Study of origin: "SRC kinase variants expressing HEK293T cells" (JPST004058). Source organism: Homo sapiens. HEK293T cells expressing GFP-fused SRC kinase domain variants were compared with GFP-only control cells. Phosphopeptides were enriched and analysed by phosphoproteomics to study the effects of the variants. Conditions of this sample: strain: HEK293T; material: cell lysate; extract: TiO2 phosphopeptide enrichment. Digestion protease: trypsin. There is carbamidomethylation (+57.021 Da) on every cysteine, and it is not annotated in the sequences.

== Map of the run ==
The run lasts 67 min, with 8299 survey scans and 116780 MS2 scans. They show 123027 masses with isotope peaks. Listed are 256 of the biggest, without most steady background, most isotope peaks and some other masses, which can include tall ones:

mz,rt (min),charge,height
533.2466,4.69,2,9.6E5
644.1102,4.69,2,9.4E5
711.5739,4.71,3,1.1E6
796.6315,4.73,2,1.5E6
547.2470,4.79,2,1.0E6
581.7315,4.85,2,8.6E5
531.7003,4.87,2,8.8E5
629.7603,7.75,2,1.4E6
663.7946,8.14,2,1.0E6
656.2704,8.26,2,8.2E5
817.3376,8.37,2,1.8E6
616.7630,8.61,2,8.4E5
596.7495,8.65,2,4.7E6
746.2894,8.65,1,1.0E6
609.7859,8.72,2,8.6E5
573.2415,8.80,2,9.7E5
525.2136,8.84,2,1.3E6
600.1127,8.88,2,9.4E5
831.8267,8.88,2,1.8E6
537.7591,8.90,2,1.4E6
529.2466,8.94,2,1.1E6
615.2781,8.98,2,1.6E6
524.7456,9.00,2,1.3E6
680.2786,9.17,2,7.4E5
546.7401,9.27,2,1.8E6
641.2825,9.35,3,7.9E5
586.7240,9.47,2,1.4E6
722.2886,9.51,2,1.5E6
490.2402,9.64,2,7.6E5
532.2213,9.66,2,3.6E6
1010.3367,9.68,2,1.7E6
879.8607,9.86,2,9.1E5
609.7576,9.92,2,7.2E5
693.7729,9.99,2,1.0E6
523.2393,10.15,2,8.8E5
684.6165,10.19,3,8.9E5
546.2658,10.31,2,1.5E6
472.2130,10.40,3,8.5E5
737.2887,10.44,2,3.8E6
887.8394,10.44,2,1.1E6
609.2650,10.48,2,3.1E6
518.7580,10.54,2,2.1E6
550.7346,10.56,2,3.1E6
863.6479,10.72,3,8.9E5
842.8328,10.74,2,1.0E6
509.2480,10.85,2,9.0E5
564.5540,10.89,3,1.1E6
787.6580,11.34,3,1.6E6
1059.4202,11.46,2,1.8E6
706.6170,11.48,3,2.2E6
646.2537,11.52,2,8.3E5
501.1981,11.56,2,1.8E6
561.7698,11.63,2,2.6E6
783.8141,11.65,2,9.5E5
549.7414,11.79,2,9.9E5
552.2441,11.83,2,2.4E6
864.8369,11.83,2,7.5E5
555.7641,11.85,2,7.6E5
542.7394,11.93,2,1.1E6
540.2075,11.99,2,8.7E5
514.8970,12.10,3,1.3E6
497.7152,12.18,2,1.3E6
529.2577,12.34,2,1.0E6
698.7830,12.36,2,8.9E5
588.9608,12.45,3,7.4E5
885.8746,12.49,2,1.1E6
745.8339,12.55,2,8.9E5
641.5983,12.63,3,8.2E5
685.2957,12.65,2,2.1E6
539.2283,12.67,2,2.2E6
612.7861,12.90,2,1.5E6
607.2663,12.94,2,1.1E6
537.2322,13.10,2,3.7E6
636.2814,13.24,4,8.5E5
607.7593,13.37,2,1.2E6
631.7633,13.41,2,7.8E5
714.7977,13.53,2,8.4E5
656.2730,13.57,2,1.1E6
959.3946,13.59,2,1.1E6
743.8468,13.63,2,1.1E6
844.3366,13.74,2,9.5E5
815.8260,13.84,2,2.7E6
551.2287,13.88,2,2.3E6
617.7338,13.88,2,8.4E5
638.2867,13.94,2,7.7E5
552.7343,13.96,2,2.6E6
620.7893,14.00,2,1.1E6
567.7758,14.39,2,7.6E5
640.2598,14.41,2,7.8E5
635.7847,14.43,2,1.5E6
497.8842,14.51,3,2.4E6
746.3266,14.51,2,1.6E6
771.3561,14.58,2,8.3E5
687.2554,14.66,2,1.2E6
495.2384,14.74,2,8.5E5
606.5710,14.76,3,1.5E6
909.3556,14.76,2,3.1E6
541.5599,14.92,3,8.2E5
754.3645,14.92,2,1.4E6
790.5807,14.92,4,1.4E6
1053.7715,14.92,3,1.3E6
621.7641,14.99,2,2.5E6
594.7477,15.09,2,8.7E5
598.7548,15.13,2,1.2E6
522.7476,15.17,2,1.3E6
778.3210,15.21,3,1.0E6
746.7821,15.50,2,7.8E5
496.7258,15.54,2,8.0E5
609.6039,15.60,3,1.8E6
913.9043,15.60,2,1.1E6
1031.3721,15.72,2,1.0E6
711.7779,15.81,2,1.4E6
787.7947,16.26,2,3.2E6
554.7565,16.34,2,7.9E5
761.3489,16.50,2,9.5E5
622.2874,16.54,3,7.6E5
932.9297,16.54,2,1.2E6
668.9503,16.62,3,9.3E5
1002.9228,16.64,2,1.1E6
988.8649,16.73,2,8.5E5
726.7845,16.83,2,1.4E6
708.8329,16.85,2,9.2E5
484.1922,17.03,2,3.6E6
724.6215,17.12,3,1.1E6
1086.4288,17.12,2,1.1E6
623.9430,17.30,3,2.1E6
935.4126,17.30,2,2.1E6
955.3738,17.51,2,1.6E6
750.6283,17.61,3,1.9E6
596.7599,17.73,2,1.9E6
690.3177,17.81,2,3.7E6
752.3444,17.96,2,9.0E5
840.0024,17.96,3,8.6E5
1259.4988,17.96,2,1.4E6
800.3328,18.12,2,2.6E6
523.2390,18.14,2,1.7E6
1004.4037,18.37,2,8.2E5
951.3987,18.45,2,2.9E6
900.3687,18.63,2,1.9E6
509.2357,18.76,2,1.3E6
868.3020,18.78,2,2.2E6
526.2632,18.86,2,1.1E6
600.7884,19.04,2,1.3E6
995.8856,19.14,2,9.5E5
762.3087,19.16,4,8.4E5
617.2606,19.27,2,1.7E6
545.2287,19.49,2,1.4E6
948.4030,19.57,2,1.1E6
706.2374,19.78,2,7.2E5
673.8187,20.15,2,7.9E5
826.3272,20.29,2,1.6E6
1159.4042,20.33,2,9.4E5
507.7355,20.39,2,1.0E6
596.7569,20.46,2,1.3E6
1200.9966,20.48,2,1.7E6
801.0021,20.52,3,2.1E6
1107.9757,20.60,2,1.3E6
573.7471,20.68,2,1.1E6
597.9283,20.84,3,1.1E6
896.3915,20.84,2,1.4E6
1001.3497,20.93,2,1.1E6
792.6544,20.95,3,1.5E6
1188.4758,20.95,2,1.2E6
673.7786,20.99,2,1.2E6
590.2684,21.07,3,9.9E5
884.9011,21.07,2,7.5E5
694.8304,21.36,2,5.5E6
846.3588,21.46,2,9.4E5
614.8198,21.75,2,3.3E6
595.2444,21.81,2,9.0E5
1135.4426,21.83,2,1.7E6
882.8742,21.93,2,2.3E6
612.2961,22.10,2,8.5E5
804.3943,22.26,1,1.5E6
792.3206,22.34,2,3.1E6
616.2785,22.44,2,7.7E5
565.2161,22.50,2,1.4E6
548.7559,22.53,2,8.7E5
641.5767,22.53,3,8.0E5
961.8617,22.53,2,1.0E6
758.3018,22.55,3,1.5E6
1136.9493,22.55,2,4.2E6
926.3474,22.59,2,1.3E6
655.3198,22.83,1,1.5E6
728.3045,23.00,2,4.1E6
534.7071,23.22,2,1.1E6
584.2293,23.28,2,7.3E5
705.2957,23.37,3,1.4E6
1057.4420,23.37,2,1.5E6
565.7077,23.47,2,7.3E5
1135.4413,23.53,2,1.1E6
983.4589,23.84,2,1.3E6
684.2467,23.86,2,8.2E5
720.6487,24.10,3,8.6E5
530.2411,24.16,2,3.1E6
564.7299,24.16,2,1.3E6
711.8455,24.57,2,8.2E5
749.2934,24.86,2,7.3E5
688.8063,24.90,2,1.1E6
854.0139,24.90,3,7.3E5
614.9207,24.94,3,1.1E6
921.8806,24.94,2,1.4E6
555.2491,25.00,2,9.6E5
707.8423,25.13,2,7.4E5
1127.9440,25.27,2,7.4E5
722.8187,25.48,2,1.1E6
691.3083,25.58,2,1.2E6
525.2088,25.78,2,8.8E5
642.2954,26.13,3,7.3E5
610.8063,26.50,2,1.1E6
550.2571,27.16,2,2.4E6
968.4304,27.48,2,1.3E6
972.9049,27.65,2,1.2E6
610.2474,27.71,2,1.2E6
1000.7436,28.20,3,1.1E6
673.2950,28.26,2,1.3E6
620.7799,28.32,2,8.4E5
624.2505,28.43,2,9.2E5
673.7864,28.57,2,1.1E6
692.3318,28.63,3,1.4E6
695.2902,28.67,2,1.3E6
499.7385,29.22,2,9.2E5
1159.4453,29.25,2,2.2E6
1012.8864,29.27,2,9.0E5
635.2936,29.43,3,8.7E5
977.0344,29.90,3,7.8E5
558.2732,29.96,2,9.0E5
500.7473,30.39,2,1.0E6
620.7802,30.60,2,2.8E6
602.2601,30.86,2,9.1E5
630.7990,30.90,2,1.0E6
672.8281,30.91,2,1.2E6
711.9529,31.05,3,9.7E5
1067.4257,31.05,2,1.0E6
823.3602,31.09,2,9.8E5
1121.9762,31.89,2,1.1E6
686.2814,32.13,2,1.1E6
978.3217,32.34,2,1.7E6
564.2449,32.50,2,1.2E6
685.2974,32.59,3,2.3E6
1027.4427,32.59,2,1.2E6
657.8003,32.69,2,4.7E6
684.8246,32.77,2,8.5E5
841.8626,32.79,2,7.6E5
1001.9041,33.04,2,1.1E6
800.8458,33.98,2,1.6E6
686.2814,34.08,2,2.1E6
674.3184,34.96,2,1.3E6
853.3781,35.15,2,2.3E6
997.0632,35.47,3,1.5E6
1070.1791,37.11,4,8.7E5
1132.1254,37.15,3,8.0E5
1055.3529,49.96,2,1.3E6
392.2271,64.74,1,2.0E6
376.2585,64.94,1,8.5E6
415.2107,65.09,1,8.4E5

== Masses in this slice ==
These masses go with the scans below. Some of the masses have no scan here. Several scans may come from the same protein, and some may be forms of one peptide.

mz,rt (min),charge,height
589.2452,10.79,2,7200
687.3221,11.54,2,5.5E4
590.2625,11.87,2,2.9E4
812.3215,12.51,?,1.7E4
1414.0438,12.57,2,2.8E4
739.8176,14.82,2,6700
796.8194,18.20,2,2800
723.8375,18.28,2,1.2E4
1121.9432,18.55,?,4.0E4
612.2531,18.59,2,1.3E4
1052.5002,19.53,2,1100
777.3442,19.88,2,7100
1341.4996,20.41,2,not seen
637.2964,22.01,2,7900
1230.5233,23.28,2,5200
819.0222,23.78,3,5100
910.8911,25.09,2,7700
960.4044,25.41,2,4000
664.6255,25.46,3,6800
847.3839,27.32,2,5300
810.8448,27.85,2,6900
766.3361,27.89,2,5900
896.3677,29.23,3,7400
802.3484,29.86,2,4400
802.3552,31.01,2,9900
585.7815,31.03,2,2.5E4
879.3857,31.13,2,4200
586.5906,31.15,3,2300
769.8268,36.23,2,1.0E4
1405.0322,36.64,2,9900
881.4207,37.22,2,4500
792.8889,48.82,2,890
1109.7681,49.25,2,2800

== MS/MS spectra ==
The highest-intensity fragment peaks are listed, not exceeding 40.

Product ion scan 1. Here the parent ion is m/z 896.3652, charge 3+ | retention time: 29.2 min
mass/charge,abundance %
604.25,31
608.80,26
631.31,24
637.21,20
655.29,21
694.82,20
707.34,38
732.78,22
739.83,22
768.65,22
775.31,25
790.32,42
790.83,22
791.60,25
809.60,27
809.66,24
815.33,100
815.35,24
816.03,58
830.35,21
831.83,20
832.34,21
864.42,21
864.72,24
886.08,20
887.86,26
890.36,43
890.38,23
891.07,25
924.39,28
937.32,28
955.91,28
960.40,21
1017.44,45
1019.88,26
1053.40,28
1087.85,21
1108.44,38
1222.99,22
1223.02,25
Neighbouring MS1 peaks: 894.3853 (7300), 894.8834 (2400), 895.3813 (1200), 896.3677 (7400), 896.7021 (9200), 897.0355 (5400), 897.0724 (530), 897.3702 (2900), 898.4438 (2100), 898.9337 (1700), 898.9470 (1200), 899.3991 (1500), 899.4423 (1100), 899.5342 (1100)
Fragment annotation:
y10^2: 604.25
b5-H2O: 637.21
y6: 707.34
b14^2: 790.32
y21^3: 815.33
y14^2: 831.83
precursor-H2O^3: 890.36
y16^2: 924.39
y9: 1108.44
Best match: ENPY[+79.9663]ANAGKNPDEVSY[+79.9663]AGDNFVR
Posterior probability: 55%
Other candidates: ENPY[+79.9663]ANAGKNPDEVS[+79.9663]YAGDNFVR (5%)
Too few site-determining ions to place the modification firmly.

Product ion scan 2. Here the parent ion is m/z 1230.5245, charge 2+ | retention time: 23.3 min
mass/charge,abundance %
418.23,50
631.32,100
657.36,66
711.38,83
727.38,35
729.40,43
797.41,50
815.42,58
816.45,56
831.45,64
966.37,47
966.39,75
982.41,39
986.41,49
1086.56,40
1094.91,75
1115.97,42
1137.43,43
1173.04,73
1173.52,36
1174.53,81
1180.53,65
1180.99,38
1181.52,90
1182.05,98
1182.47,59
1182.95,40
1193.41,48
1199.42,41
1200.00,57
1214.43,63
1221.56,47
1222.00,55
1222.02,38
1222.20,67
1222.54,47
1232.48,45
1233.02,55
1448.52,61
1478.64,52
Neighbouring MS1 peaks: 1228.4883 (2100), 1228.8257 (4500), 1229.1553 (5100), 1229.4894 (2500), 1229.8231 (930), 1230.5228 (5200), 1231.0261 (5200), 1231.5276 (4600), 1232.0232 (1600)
Fragment annotation:
y6: 631.32
b7: 657.36
b8-NH3: 711.38
b9-H3PO4: 797.41
y19^2: 966.37
y9: 982.41
b12: 1180.53
precursor-H3PO4^2: 1181.52
precursor-NH3^2: 1222.02
b16: 1478.64
Best match: ALSSAVQAS[+79.9663]PTSPGGSPSS[+79.9663]PSSGQR
Posterior probability: 35%
Other candidates: ALSSAVQASPTS[+79.9663]PGGSPSS[+79.9663]PSSGQR (20%); ALSSAVQASPT[+79.9663]SPGGSPSS[+79.9663]PSSGQR (10%); ALSSAVQAS[+79.9663]PTSPGGSPS[+79.9663]SPSSGQR (5%)
Too few site-determining ions to place the modification firmly.

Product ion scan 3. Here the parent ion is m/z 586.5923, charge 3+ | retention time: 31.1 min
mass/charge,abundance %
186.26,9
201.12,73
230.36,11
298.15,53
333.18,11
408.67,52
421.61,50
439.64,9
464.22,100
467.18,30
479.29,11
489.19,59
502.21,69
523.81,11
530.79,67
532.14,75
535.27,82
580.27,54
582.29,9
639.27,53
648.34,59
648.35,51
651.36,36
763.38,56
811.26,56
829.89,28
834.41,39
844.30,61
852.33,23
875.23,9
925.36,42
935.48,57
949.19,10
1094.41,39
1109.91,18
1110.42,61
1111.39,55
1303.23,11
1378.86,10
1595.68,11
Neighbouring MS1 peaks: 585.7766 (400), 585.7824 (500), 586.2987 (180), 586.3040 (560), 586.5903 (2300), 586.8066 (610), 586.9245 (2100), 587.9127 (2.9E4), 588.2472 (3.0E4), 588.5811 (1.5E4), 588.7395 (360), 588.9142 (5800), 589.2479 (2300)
Fragment annotation:
y3: 333.18
y4: 464.22
b4: 467.18
b8-H2O^2: 489.19
y5: 535.27
b5: 580.27
y6: 648.35
y7: 763.38
y8: 834.41
b9: 1110.42
Best match: EEHAIY[+79.9663]TADLAMGTR
Posterior probability: 98%
Other candidates: nothing close

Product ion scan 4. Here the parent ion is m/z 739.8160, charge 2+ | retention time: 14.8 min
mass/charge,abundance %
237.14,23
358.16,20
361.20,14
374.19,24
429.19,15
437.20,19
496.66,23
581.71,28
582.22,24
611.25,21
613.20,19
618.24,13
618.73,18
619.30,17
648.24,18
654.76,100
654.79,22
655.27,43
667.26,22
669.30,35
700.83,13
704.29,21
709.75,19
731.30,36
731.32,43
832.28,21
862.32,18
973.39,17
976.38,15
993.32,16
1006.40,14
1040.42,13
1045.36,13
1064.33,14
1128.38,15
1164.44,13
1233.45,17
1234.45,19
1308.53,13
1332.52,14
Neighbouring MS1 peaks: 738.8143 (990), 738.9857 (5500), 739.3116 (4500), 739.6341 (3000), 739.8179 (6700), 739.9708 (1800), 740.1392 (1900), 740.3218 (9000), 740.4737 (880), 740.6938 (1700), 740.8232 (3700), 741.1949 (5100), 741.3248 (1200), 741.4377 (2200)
Fragment annotation:
y3: 361.20
y5: 619.30
y10^2: 654.76
y11^2: 704.29
precursor-NH3^2: 731.30
y6: 862.32
y7-NH3: 973.39
b10: 1233.45
b10+i: 1234.45
y10: 1308.53
b11: 1332.52
Best match: AVACSKY[+79.9663]EEDVK
Posterior probability: 98%
Other candidates: nothing close

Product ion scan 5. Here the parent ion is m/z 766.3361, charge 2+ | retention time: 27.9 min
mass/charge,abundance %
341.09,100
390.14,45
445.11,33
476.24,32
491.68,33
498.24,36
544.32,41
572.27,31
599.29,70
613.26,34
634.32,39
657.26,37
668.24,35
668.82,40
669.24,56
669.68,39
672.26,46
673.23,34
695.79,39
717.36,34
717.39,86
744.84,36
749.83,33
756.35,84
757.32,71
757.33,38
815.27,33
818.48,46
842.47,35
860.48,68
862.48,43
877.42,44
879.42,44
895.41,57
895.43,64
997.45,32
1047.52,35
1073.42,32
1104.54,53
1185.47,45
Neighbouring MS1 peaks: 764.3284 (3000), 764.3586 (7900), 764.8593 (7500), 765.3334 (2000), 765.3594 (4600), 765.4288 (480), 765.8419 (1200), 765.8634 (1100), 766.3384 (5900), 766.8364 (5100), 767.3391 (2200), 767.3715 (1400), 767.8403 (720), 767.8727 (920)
Fragment annotation:
b2: 341.09
y4: 476.24
y6: 717.39
precursor-H2O^2: 757.33
b7: 815.27
y7: 877.42
y9: 1047.52
y10: 1104.54
b10: 1185.47
Best match: PY[+79.9663]SGGLCLQETAR
Posterior probability: 85%
Other candidates: PYS[+79.9663]GGLCLQETAR (10%)
Too few site-determining ions to place the modification firmly.

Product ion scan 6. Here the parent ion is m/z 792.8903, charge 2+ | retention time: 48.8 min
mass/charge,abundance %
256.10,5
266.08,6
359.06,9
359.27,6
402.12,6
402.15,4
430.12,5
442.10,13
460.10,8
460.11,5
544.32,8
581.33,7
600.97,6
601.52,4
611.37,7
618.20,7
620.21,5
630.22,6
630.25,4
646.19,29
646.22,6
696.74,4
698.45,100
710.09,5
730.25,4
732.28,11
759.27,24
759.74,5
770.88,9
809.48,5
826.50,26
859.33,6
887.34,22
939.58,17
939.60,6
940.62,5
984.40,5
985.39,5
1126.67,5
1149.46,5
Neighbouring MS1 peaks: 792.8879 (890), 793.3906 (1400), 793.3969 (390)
Fragment annotation:
int(DY[+79.9663]): 359.06
y3: 359.27
int(Y[+79.9663]W): 430.12
b3-H2O: 442.10
b3: 460.11
a4: 618.20
b4: 646.19
y6: 698.45
b5: 759.27
y7-NH3: 809.48
y7: 826.50
b6: 887.34
y8: 939.58
b7: 984.40
Best match: TDY[+79.9663]WLQPEIIVK
Posterior probability: 99%
Other candidates: nothing close

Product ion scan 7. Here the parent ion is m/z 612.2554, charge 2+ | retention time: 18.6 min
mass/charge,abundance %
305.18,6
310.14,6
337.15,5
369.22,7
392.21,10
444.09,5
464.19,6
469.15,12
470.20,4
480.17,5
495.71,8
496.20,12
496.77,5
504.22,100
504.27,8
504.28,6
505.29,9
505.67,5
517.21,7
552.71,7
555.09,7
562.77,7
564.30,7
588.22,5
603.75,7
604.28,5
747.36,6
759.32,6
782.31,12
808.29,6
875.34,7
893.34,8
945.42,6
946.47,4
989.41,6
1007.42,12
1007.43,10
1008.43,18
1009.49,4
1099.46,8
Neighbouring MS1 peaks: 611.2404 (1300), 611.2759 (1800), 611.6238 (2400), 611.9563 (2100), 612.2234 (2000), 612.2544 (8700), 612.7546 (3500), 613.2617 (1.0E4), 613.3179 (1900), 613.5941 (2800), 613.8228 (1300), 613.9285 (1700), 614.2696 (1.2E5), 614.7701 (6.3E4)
Fragment annotation:
y3: 305.18
y4: 392.21
int(PQY[+79.9663]): 469.15
y8^2: 504.22
y6: 782.31
y7-NH3: 893.34
y8-H2O: 989.41
y8: 1007.42
Best match: SEPQY[+79.9663]FSSAK
Posterior probability: 90%
Other candidates: nothing close

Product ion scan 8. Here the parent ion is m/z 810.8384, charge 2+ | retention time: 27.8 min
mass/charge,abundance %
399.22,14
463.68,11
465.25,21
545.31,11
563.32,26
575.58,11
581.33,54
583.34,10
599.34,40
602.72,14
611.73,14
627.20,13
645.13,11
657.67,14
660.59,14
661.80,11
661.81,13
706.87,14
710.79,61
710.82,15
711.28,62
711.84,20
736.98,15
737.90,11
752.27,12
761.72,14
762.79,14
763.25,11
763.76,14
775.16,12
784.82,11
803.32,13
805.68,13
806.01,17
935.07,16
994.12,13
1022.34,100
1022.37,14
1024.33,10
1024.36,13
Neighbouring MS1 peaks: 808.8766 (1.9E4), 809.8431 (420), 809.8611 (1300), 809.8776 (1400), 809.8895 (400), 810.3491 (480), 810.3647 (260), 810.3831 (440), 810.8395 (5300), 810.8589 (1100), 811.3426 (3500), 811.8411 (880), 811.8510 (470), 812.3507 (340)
Fragment annotation:
b4: 399.22
b6-H2O: 581.33
b6: 599.34
y9-H2O^2: 602.72
y9^2: 611.73
y11-H3PO4^2: 661.80
y11^2: 710.79
y11^2+i: 711.28
y7: 1022.34
Best match: SLPTTVPES[+79.9663]PNY[+79.9663]R
Posterior probability: 90%
Other candidates: nothing close

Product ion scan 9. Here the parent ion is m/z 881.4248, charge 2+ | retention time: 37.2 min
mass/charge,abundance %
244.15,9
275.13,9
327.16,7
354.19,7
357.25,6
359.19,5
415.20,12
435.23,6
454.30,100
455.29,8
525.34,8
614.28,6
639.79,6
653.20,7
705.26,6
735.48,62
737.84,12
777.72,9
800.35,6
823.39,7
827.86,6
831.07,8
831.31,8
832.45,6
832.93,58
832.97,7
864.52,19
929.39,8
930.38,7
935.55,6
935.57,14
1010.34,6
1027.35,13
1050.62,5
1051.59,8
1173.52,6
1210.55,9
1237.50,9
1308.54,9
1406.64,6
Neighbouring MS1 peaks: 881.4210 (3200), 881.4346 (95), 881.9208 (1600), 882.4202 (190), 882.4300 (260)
Fragment annotation:
y3: 357.25
b4: 359.19
y4: 454.30
y5: 525.34
b7-H3PO4: 614.28
y7: 735.48
y14^2: 737.84
b9-H3PO4: 800.35
y8: 864.52
b10-H3PO4: 929.39
y9: 935.55
b10: 1027.35
b13-H3PO4: 1210.55
b12: 1237.50
b13: 1308.54
Best match: SSIAGS[+79.9663]EDAEPLAPPIK
Posterior probability: 90%
Other candidates: nothing close

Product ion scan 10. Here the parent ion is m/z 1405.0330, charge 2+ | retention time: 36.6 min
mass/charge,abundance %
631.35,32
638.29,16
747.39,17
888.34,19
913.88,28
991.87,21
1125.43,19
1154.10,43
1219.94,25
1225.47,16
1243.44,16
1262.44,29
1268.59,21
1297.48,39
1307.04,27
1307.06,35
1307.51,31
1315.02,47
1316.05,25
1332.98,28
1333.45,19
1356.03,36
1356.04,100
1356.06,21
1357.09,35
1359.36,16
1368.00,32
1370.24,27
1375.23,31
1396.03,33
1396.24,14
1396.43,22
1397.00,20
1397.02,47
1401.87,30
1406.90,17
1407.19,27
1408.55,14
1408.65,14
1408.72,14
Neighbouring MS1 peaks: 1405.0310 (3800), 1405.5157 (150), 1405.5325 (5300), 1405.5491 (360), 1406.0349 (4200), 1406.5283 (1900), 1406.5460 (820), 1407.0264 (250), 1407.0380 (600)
Fragment annotation:
y5: 631.35
y20^2: 1297.48
precursor-H3PO4^2: 1356.04
precursor-H2O^2: 1396.03
Best match: NTFTAWSDEES[+79.9663]DY[+79.9663]EIDDRDVNK
Posterior probability: 30%
Other candidates: NTFTAWS[+79.9663]DEESDY[+79.9663]EIDDRDVNK (10%); NTFT[+79.9663]AWSDEESDY[+79.9663]EIDDRDVNK (5%); NTFTAWS[+79.9663]DEES[+79.9663]DYEIDDRDVNK (5%)
Too few site-determining ions to place the modification firmly.

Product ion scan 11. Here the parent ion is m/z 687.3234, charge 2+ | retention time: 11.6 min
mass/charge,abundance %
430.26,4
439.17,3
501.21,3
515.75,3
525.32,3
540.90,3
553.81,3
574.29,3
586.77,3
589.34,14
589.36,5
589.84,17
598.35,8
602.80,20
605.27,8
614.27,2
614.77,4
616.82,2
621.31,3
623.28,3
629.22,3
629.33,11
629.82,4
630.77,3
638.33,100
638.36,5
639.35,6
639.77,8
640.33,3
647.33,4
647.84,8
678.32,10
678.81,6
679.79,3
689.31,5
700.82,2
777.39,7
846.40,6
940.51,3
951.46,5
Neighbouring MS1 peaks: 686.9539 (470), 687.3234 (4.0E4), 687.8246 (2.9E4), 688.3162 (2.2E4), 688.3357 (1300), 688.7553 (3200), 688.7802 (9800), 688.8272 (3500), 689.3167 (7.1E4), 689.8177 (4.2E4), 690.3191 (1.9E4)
Fragment annotation:
y4: 430.26
b9-H3PO4^2: 515.75
b10-H2O^2: 605.27
b10^2: 614.27
precursor-H3PO4^2: 638.33
precursor-H2O^2: 678.32
precursor-NH3^2: 678.81
b6: 777.39
b7-H3PO4: 846.40
y8: 951.46
Best match: VRS[+79.9663]PTRS[+79.9663]PSVK
Posterior probability: 90%
Other candidates: VRS[+79.9663]PT[+79.9663]RSPSVK (5%)
Too few site-determining ions to place the modification firmly.

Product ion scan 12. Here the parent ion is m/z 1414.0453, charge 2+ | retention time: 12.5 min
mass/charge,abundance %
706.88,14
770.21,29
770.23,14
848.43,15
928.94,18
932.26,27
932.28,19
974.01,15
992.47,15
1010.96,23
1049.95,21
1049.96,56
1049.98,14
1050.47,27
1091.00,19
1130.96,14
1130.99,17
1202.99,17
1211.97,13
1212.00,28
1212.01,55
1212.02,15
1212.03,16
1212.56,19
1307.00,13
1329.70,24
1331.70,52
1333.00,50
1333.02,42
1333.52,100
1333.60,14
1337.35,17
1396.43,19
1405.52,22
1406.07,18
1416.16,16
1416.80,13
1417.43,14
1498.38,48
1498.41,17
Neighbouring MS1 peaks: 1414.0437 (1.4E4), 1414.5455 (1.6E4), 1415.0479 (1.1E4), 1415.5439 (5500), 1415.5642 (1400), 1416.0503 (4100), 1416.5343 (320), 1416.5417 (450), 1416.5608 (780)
Fragment annotation: no ion series assigned
Best match: none found

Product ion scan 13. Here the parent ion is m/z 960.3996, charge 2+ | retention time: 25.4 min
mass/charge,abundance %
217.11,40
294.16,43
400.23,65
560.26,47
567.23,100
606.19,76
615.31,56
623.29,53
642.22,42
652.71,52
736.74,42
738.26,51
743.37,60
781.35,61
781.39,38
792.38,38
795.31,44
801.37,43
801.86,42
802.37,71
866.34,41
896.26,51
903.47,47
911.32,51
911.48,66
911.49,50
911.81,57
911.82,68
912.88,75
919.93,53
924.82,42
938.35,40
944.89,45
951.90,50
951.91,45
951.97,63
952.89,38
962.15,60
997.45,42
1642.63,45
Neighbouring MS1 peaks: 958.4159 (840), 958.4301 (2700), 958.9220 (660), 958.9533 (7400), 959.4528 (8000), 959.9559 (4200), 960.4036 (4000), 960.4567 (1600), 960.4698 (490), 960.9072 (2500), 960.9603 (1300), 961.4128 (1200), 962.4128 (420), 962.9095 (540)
Fragment annotation:
y2-NH3: 217.11
b3: 294.16
y5: 623.29
b7: 866.34
precursor-NH3^2: 951.90
y9: 997.45
Best match: GHVLSY[+79.9663]EGGMSVTQCSK
Posterior probability: 90%
Other candidates: nothing close

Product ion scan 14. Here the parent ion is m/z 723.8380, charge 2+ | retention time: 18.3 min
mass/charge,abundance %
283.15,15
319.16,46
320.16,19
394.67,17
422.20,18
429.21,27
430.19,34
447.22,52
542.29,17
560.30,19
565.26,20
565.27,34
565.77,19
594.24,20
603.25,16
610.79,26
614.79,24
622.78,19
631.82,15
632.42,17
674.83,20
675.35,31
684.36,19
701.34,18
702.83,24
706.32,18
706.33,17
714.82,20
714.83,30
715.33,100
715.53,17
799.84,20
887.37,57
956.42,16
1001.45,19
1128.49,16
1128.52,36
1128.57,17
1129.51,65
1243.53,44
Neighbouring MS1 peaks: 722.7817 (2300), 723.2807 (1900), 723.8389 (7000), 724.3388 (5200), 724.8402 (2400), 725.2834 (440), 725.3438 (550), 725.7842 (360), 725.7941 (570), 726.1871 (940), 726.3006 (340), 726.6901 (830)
Fragment annotation:
y3: 319.16
y4-NH3: 430.19
y4: 447.22
y5: 560.30
y9^2: 565.27
y10^2: 622.78
precursor-H2O^2: 714.83
precursor-NH3^2: 715.33
b7: 887.37
y8-NH3: 956.42
b9: 1128.52
b10: 1243.53
Best match: TTDRY[+79.9663]VALQN[+0.9840]GK
Posterior probability: 45%
Other candidates: nothing close

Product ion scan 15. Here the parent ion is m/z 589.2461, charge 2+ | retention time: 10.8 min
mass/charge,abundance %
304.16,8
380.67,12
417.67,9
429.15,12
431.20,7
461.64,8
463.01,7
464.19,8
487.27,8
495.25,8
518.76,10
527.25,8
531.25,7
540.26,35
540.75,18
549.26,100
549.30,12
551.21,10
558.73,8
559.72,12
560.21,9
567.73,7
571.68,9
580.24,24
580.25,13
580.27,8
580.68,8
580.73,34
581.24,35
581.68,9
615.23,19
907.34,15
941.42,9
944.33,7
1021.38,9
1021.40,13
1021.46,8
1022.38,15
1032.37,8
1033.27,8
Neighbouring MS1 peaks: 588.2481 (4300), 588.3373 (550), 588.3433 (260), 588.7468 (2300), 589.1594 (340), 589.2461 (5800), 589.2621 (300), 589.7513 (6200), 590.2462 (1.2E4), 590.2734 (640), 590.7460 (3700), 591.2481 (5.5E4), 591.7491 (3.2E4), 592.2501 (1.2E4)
Fragment annotation:
y2: 304.16
b6-NH3^2: 429.15
y3: 464.19
precursor-H3PO4^2: 540.26
precursor-H2O^2: 580.24
precursor-NH3^2: 580.73
precursor-NH3^2+i: 581.24
b4: 615.23
y6: 907.34
y7: 1021.38
Best match: RNTY[+79.9663]VCER
Posterior probability: 98%
Other candidates: nothing close

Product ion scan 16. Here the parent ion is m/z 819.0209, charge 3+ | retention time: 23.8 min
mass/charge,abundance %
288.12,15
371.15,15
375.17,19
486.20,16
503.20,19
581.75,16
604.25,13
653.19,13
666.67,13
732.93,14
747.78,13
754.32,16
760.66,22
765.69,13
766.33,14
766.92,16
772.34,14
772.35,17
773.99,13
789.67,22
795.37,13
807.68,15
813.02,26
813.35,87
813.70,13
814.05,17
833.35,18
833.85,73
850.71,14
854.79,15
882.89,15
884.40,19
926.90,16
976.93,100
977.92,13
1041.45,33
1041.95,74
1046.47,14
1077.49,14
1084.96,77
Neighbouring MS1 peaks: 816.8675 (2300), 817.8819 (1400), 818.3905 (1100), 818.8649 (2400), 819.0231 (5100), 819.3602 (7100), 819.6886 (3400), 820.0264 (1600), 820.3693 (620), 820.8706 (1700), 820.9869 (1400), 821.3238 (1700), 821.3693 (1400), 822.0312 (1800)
Fragment annotation:
b5: 503.20
b6: 604.25
y20^3: 766.33
b8-H2O: 772.34
precursor-H2O^3: 813.02
precursor-NH3^3: 813.35
y14^2: 833.35
y15^2: 882.89
y17^2: 976.93
y18^2: 1041.45
y18^2+i: 1041.95
y8: 1046.47
y19^2: 1084.96
Best match: ASQSETSVCSGSLDGVEY[+79.9663]SQRK
Posterior probability: 85%
Other candidates: nothing close

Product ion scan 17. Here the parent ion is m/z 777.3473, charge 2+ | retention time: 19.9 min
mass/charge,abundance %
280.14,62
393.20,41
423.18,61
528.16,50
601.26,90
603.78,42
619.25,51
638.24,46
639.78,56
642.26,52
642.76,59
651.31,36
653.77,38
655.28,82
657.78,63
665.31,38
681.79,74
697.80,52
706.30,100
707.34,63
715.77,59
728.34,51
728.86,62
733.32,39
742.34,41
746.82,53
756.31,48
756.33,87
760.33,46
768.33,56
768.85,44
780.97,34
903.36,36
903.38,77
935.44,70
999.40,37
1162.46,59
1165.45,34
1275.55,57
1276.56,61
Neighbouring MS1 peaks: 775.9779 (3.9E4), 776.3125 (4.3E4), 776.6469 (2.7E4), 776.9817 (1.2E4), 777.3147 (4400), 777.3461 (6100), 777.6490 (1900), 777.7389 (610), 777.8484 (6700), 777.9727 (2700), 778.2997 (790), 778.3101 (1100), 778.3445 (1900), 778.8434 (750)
Fragment annotation:
b3: 280.14
y4: 619.25
b6: 651.31
b10^2: 653.77
y10^2: 706.30
y5: 756.31
precursor-H2O^2: 768.33
y6: 903.38
b8: 935.44
Best match: AAHLEEFHY[+79.9663]QTK
Posterior probability: 99%
Other candidates: nothing close

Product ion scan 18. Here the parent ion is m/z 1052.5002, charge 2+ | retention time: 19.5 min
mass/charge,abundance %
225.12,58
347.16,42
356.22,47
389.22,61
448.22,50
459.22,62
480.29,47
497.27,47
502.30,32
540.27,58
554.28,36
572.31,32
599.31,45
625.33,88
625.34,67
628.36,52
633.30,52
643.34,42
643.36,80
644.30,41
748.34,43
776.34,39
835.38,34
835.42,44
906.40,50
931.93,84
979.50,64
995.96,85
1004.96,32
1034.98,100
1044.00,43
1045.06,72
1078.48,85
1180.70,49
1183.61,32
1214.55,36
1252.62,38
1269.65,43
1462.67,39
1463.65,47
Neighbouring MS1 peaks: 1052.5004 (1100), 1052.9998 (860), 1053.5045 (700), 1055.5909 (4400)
Fragment annotation:
b2-NH3: 225.12
y3: 347.16
y4: 448.22
b7-H2O: 625.33
y6: 633.30
b7: 643.34
y7: 748.34
y9: 906.40
y20^2: 931.93
y21^2: 995.96
precursor-NH3^2: 1044.00
y11: 1078.48
b14-NH3: 1252.62
b14: 1269.65
Best match: IQAAASTPTNATAASDANTGDR
Posterior probability: 90%
Other candidates: nothing close

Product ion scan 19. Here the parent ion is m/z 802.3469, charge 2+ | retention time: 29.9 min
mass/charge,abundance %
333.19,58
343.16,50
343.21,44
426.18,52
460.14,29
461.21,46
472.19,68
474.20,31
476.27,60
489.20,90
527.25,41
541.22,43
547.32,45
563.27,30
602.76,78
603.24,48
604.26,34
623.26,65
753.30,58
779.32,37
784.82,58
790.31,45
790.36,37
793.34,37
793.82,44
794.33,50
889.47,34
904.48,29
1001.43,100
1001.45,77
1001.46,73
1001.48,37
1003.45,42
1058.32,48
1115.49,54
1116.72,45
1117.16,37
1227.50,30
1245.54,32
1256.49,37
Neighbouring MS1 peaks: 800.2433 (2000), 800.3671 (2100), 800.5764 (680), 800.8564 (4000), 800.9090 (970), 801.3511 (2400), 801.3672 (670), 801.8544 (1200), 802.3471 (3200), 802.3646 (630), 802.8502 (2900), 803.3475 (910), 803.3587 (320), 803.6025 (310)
Fragment annotation:
int(VEN): 343.16
y4: 476.27
b4: 489.20
y5: 547.32
b5: 603.24
y6: 790.36
precursor-H2O^2: 793.34
precursor-NH3^2: 793.82
y8: 1001.45
y9: 1115.49
y10-NH3: 1227.50
Best match: MEVENPNY[+79.9663]ALTSR
Posterior probability: 90%
Other candidates: nothing close

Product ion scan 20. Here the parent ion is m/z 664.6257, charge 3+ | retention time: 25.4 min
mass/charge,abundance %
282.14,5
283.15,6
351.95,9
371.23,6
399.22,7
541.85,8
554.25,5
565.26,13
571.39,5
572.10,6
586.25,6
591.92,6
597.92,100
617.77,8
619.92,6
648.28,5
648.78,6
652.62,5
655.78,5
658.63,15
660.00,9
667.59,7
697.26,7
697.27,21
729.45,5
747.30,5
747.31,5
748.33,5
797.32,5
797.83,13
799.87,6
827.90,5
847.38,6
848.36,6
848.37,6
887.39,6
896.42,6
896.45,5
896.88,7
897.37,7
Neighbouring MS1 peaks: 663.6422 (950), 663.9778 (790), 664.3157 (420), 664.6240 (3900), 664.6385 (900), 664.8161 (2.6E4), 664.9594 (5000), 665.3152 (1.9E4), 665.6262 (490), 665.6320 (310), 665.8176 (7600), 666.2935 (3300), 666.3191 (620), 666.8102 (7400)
Fragment annotation:
a4: 371.23
b4: 399.22
y14^3: 597.92
y10-H3PO4^2: 648.28
y10-H3PO4^2+i: 648.78
precursor-H2O^3: 658.63
y10^2: 697.27
y12-H3PO4^2: 748.33
y12^2: 797.32
y14-H3PO4^2: 847.38
y14-H2O^2: 887.39
Best match: SLPTTVPES[+79.9663]PNY[+79.9663]RNTR
Posterior probability: 45%
Other candidates: SLPTTVPES[+79.9663]PNYRNT[+79.9663]R (10%); SLPTTVPESPNY[+79.9663]RNT[+79.9663]R (5%)
Too few site-determining ions to place the modification firmly.

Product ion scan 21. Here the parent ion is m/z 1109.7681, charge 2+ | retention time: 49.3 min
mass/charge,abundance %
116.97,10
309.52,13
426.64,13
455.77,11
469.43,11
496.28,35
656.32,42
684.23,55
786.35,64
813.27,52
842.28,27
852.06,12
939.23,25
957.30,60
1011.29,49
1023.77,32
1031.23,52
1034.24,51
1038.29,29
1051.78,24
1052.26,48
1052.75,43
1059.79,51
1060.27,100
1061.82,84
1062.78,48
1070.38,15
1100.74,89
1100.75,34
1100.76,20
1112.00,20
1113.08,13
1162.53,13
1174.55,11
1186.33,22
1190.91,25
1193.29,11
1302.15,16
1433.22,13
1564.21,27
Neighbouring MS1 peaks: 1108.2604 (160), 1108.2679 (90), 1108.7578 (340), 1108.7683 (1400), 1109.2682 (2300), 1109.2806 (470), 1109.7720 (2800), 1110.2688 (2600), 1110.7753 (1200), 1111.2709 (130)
Fragment annotation: no ion series assigned
Best match: no confident match

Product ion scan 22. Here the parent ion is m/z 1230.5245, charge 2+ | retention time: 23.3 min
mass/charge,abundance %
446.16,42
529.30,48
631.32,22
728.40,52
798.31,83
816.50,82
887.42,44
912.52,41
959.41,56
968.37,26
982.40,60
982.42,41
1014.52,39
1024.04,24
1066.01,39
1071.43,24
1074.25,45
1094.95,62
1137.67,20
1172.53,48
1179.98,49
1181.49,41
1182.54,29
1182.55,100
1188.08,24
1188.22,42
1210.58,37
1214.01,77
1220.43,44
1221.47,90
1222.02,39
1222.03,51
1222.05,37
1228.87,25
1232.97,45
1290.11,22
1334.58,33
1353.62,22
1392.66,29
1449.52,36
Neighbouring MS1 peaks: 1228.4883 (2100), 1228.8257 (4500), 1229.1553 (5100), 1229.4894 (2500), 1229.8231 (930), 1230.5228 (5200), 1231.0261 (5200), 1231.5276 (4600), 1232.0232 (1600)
Fragment annotation:
b6: 529.30
y6: 631.32
b8: 728.40
y7: 798.31
y9: 982.40
y22^2: 1094.95
y13-H3PO4: 1182.55
precursor-NH3^2: 1222.02
b14: 1334.58
Best match: ALSSAVQASPTS[+79.9663]PGGSPSS[+79.9663]PSSGQR
Posterior probability: 35%
Other candidates: ALSSAVQAS[+79.9663]PTSPGGSPSS[+79.9663]PSSGQR (35%); ALSSAVQASPTS[+79.9663]PGGSPS[+79.9663]SPSSGQR (5%); ALSSAVQAS[+79.9663]PTSPGGSPS[+79.9663]SPSSGQR (5%)
Too few site-determining ions to place the modification firmly.

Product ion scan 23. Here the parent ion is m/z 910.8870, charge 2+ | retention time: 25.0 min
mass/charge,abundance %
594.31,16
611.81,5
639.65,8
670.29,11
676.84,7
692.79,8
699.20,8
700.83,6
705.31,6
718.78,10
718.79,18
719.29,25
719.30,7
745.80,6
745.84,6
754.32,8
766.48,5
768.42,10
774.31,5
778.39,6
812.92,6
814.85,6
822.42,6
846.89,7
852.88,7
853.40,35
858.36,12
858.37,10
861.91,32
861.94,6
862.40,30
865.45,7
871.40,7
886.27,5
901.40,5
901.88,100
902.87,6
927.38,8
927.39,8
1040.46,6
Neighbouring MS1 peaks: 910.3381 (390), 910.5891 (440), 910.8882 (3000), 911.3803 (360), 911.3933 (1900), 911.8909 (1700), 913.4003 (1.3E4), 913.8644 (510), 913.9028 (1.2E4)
Fragment annotation:
y5: 594.31
y13-H3PO4^2: 705.31
y12^2: 718.79
y12^2+i: 719.29
y13-NH3^2: 745.80
y13^2: 754.32
y7: 858.36
precursor-H3PO4^2: 861.91
b9-H3PO4: 865.45
precursor-H2O^2: 901.88
y8-H3PO4: 927.39
y9-H3PO4: 1040.46
Best match: EALAPNSLS[+79.9663]PS[+79.9663]PQGHR
Posterior probability: 85%
Other candidates: nothing close

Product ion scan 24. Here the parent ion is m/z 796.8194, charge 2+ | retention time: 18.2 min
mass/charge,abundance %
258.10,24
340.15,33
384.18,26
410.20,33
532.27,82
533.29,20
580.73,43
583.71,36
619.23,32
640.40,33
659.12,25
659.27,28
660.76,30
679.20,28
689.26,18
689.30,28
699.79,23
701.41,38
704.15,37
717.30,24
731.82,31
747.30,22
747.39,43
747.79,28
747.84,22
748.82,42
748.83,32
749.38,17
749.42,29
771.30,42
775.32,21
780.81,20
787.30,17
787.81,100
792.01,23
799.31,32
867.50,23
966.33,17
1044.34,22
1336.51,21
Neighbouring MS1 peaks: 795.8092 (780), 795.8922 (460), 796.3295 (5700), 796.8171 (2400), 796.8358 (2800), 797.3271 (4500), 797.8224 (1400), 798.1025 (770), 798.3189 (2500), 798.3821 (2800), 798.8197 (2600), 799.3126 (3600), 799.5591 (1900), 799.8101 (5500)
Fragment annotation:
b2: 258.10
b3-NH3: 340.15
y5: 532.27
y11-H2O^2: 659.27
precursor-H3PO4^2: 747.84
precursor-H2O^2: 787.81
b8-NH3: 1044.34
Best match: QEVT[+79.9663]DMNYPSNKS
Posterior probability: 45%
Other candidates: QEVTDMNY[+79.9663]PSNKS (15%)
Too few site-determining ions to place the modification firmly.

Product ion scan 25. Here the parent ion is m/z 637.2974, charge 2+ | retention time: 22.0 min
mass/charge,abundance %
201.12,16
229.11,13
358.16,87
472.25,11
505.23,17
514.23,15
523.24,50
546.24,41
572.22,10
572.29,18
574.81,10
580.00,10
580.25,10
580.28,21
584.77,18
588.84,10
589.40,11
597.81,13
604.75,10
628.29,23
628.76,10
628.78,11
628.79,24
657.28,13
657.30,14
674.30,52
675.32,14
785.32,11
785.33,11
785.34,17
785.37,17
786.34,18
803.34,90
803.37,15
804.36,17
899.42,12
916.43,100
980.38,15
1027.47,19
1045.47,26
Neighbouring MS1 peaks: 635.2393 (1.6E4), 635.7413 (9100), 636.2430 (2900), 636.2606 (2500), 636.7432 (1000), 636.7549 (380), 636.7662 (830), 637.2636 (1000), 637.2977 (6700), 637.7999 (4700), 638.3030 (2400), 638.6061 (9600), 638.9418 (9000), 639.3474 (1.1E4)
Fragment annotation:
a2: 201.12
b3: 358.16
y7-H2O^2: 514.23
y7^2: 523.24
y3: 546.24
precursor-H2O^2: 628.29
precursor-NH3^2: 628.78
y4-NH3: 657.28
y4: 674.30
y5-H2O: 785.33
y5: 803.34
y6-NH3: 899.42
y6: 916.43
y7-H2O: 1027.47
y7: 1045.47
Best match: DLELEQY[+79.9663]KR
Posterior probability: 99%
Other candidates: nothing close

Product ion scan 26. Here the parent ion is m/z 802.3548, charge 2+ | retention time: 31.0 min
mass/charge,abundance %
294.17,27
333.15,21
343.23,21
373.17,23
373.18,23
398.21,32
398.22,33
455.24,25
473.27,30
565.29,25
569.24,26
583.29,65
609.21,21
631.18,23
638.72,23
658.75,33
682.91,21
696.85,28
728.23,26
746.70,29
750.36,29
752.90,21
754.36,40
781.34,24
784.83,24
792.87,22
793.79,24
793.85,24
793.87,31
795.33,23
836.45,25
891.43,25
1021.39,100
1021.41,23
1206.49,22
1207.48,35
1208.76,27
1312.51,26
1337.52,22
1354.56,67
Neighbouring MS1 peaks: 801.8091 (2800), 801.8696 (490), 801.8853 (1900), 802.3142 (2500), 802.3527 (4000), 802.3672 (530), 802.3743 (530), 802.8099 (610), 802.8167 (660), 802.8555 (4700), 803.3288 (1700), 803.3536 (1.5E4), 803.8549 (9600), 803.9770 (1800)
Fragment annotation:
b3: 398.22
b4: 455.24
b5-H2O: 565.29
b5: 583.29
precursor-NH3^2: 793.85
y8: 1021.41
y10: 1206.49
Best match: HLFGQPNSAY[+79.9663]DFK
Posterior probability: 80%
Other candidates: HLFGQPNS[+79.9663]AYDFK (10%)
Too few site-determining ions to place the modification firmly.

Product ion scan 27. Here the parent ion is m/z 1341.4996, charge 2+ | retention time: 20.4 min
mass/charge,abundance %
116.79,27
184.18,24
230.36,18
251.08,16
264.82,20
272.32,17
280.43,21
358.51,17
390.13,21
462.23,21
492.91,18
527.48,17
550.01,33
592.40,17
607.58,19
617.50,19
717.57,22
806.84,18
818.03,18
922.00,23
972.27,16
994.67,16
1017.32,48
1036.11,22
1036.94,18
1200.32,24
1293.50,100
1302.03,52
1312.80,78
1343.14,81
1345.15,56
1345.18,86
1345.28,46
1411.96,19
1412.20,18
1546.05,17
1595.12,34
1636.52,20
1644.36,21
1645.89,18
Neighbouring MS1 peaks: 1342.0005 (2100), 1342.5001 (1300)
Fragment annotation: no ion series assigned
Best match: not identified

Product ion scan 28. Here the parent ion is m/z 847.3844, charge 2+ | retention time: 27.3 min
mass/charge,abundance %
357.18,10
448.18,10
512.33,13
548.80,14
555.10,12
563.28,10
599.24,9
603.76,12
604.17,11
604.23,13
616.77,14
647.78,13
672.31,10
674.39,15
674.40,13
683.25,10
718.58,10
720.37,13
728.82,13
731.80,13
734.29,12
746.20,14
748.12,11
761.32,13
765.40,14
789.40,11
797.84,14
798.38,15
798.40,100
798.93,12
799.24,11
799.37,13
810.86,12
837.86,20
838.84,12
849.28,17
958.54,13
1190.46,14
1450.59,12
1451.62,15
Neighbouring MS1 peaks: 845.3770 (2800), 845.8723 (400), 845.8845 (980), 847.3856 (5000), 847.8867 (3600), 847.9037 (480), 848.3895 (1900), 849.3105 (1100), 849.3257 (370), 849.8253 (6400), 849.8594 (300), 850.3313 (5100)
Fragment annotation:
y6: 674.39
y14^2: 720.37
precursor-H3PO4^2: 798.40
y9: 958.54
b14: 1450.59
Best match: S[+79.9663]SEGSAHNVAYPGIPK
Posterior probability: 65%
Other candidates: SS[+79.9663]EGSAHNVAYPGIPK (20%)
Too few site-determining ions to place the modification firmly.

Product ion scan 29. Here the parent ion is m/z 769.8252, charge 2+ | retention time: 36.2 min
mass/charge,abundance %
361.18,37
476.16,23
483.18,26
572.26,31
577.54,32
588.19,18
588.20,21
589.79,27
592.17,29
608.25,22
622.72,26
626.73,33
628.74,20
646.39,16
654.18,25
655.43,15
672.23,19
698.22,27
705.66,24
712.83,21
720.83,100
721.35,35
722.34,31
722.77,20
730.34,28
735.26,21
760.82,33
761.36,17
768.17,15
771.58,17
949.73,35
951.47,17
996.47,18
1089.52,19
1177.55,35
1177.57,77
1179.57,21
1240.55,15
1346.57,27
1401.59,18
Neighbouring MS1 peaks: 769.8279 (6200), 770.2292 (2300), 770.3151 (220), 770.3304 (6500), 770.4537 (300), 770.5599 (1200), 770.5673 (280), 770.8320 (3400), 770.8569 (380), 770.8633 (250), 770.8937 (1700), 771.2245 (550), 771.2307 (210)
Fragment annotation:
y3: 361.18
b5: 588.19
precursor-H3PO4^2: 720.83
b6: 735.26
precursor-H2O^2: 760.82
y8: 951.47
y10: 1177.57
y12: 1401.59
Best match: HGS[+79.9663]PEFCGILGER
Posterior probability: 90%
Other candidates: nothing close

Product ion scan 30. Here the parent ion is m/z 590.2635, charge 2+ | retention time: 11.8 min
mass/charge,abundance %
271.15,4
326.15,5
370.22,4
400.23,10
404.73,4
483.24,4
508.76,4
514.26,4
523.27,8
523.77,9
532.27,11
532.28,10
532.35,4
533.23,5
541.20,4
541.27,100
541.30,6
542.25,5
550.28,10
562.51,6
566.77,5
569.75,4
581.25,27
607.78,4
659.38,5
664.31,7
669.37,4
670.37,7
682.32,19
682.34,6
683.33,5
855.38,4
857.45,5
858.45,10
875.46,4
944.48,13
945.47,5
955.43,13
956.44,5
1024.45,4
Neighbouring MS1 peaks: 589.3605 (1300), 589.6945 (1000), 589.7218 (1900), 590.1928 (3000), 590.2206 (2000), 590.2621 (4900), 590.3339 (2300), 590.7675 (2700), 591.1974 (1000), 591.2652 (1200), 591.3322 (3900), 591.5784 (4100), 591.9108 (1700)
Fragment annotation:
b3: 326.15
y3: 400.23
precursor-H3PO4^2: 541.27
precursor-H2O^2: 581.25
y6-H3PO4: 669.37
b7-H3PO4: 682.32
y8-H3PO4: 857.45
y9-H3PO4: 944.48
y8: 955.43
y9-H2O: 1024.45
Best match: HSTSSLS[+79.9663]PQR
Posterior probability: 75%
Other candidates: HSTSS[+79.9663]LSPQR (15%)
Too few site-determining ions to place the modification firmly.

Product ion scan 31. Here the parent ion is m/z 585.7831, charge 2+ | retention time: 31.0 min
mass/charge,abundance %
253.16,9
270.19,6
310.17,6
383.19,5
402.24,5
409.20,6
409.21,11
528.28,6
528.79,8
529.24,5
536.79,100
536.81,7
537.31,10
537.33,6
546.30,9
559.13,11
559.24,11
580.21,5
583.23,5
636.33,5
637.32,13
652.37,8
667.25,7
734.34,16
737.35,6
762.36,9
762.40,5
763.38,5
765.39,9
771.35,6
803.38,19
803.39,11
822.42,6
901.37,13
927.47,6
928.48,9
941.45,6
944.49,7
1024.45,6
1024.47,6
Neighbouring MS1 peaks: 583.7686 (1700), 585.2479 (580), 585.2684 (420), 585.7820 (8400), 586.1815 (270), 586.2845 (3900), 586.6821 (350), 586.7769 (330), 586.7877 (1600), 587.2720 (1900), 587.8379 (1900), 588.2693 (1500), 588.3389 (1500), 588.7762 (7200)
Fragment annotation:
b2: 270.19
y3: 409.21
y8^2: 529.24
precursor-H3PO4^2: 536.79
y5: 637.32
b6: 762.36
y7-H3PO4: 803.39
y7: 901.37
b8: 1024.45
Best match: LRPS[+79.9663]LDFDK
Posterior probability: 99%
Other candidates: nothing close

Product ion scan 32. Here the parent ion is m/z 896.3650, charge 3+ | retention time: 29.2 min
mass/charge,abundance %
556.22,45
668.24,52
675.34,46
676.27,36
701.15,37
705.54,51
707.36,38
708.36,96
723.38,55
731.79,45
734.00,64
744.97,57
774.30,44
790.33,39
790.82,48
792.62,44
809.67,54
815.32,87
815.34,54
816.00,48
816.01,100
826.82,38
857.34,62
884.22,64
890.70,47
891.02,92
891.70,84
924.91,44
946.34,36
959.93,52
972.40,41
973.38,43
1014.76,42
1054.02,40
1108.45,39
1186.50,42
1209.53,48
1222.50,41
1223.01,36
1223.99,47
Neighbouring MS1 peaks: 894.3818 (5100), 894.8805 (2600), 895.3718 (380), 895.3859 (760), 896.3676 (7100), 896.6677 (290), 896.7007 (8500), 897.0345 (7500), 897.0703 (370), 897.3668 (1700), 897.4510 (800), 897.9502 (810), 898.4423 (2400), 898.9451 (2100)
Fragment annotation:
b12^2: 676.27
y6: 707.36
b13-H2O^2: 731.79
b14^2: 790.33
y21^3: 815.34
precursor-NH3^3: 890.70
b16-H2O^2: 946.34
y17^2: 959.93
y9: 1108.45
y21^2: 1222.50
Best match: ENPY[+79.9663]ANAGKNPDEVSY[+79.9663]AGDNFVR
Posterior probability: 55%
Other candidates: nothing close

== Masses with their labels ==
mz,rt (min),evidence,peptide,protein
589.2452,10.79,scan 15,RNTY[+79.9663]VCER,MARK1
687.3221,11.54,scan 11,VRS[+79.9663]PTRS[+79.9663]PSVK (site uncertain),KMT2A
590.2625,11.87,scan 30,HSTSSLS[+79.9663]PQR (site uncertain),KMT2A
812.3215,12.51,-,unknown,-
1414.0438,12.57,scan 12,unknown,-
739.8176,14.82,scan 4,AVACSKY[+79.9663]EEDVK,SLU7
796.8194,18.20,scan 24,QEVT[+79.9663]DMNYPSNKS (only a guess),"SIRT1, if the peptide is right"
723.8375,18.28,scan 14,TTDRY[+79.9663]VALQN[+0.9840]GK (only a guess),"MARK1, if the peptide is right"
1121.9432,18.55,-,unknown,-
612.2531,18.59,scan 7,SEPQY[+79.9663]FSSAK,KMT2A
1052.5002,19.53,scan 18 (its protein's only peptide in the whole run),IQAAASTPTNATAASDANTGDR,GSK3B (rests on one peptide)
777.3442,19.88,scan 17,AAHLEEFHY[+79.9663]QTK,EDRF1
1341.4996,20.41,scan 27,unknown,-
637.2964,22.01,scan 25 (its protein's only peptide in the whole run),DLELEQY[+79.9663]KR,DYNC2LI1 (rests on one peptide)
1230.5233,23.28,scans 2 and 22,ALSSAVQAS[+79.9663]PTSPGGSPSS[+79.9663]PSSGQR (only a guess),"KMT2A, if the peptide is right"
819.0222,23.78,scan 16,ASQSETSVCSGSLDGVEY[+79.9663]SQRK,TAF1B
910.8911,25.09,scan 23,EALAPNSLS[+79.9663]PS[+79.9663]PQGHR,INPP5J
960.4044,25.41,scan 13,GHVLSY[+79.9663]EGGMSVTQCSK,NCOR2
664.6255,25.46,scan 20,SLPTTVPES[+79.9663]PNY[+79.9663]RNTR (only a guess),"LARP1, if the peptide is right"
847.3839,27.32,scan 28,S[+79.9663]SEGSAHNVAYPGIPK (site uncertain),KMT2A
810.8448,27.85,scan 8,SLPTTVPES[+79.9663]PNY[+79.9663]R,LARP1
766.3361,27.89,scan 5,PY[+79.9663]SGGLCLQETAR (site uncertain),FAM53C
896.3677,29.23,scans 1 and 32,ENPY[+79.9663]ANAGKNPDEVSY[+79.9663]AGDNFVR (uncertain),"SLU7, if the peptide is right"
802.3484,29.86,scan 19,MEVENPNY[+79.9663]ALTSR,ITPRID2
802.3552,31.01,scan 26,HLFGQPNSAY[+79.9663]DFK (site uncertain),SMC2
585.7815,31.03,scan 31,LRPS[+79.9663]LDFDK,FAM53C
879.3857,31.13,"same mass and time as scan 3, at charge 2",EEHAIY[+79.9663]TADLAMGTR,TINF2
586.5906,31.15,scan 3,EEHAIY[+79.9663]TADLAMGTR,TINF2
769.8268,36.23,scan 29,HGS[+79.9663]PEFCGILGER,SHB
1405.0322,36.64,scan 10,NTFTAWSDEES[+79.9663]DY[+79.9663]EIDDRDVNK (only a guess),"LARP1, if the peptide is right"
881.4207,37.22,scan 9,SSIAGS[+79.9663]EDAEPLAPPIK,KMT2A
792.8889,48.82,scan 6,TDY[+79.9663]WLQPEIIVK,KIN
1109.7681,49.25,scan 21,unknown,-

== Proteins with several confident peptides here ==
- Scans 5 and 31: 2 peptides of Protein FAM53C (FAM53C, Q9NYF3). These scans cover residues 296-304 and 309-321 of its 392 residues.
- Scans 7, 9, 11, 28 and 30: 5 peptides of Histone-lysine N-methyltransferase 2A (KMT2A, Q03164). These scans cover residues 159-169, 627-636, 1114-1130, 2195-2204 and 2315-2330 of its 3969 residues. Scans 2 and 22 may belong here too.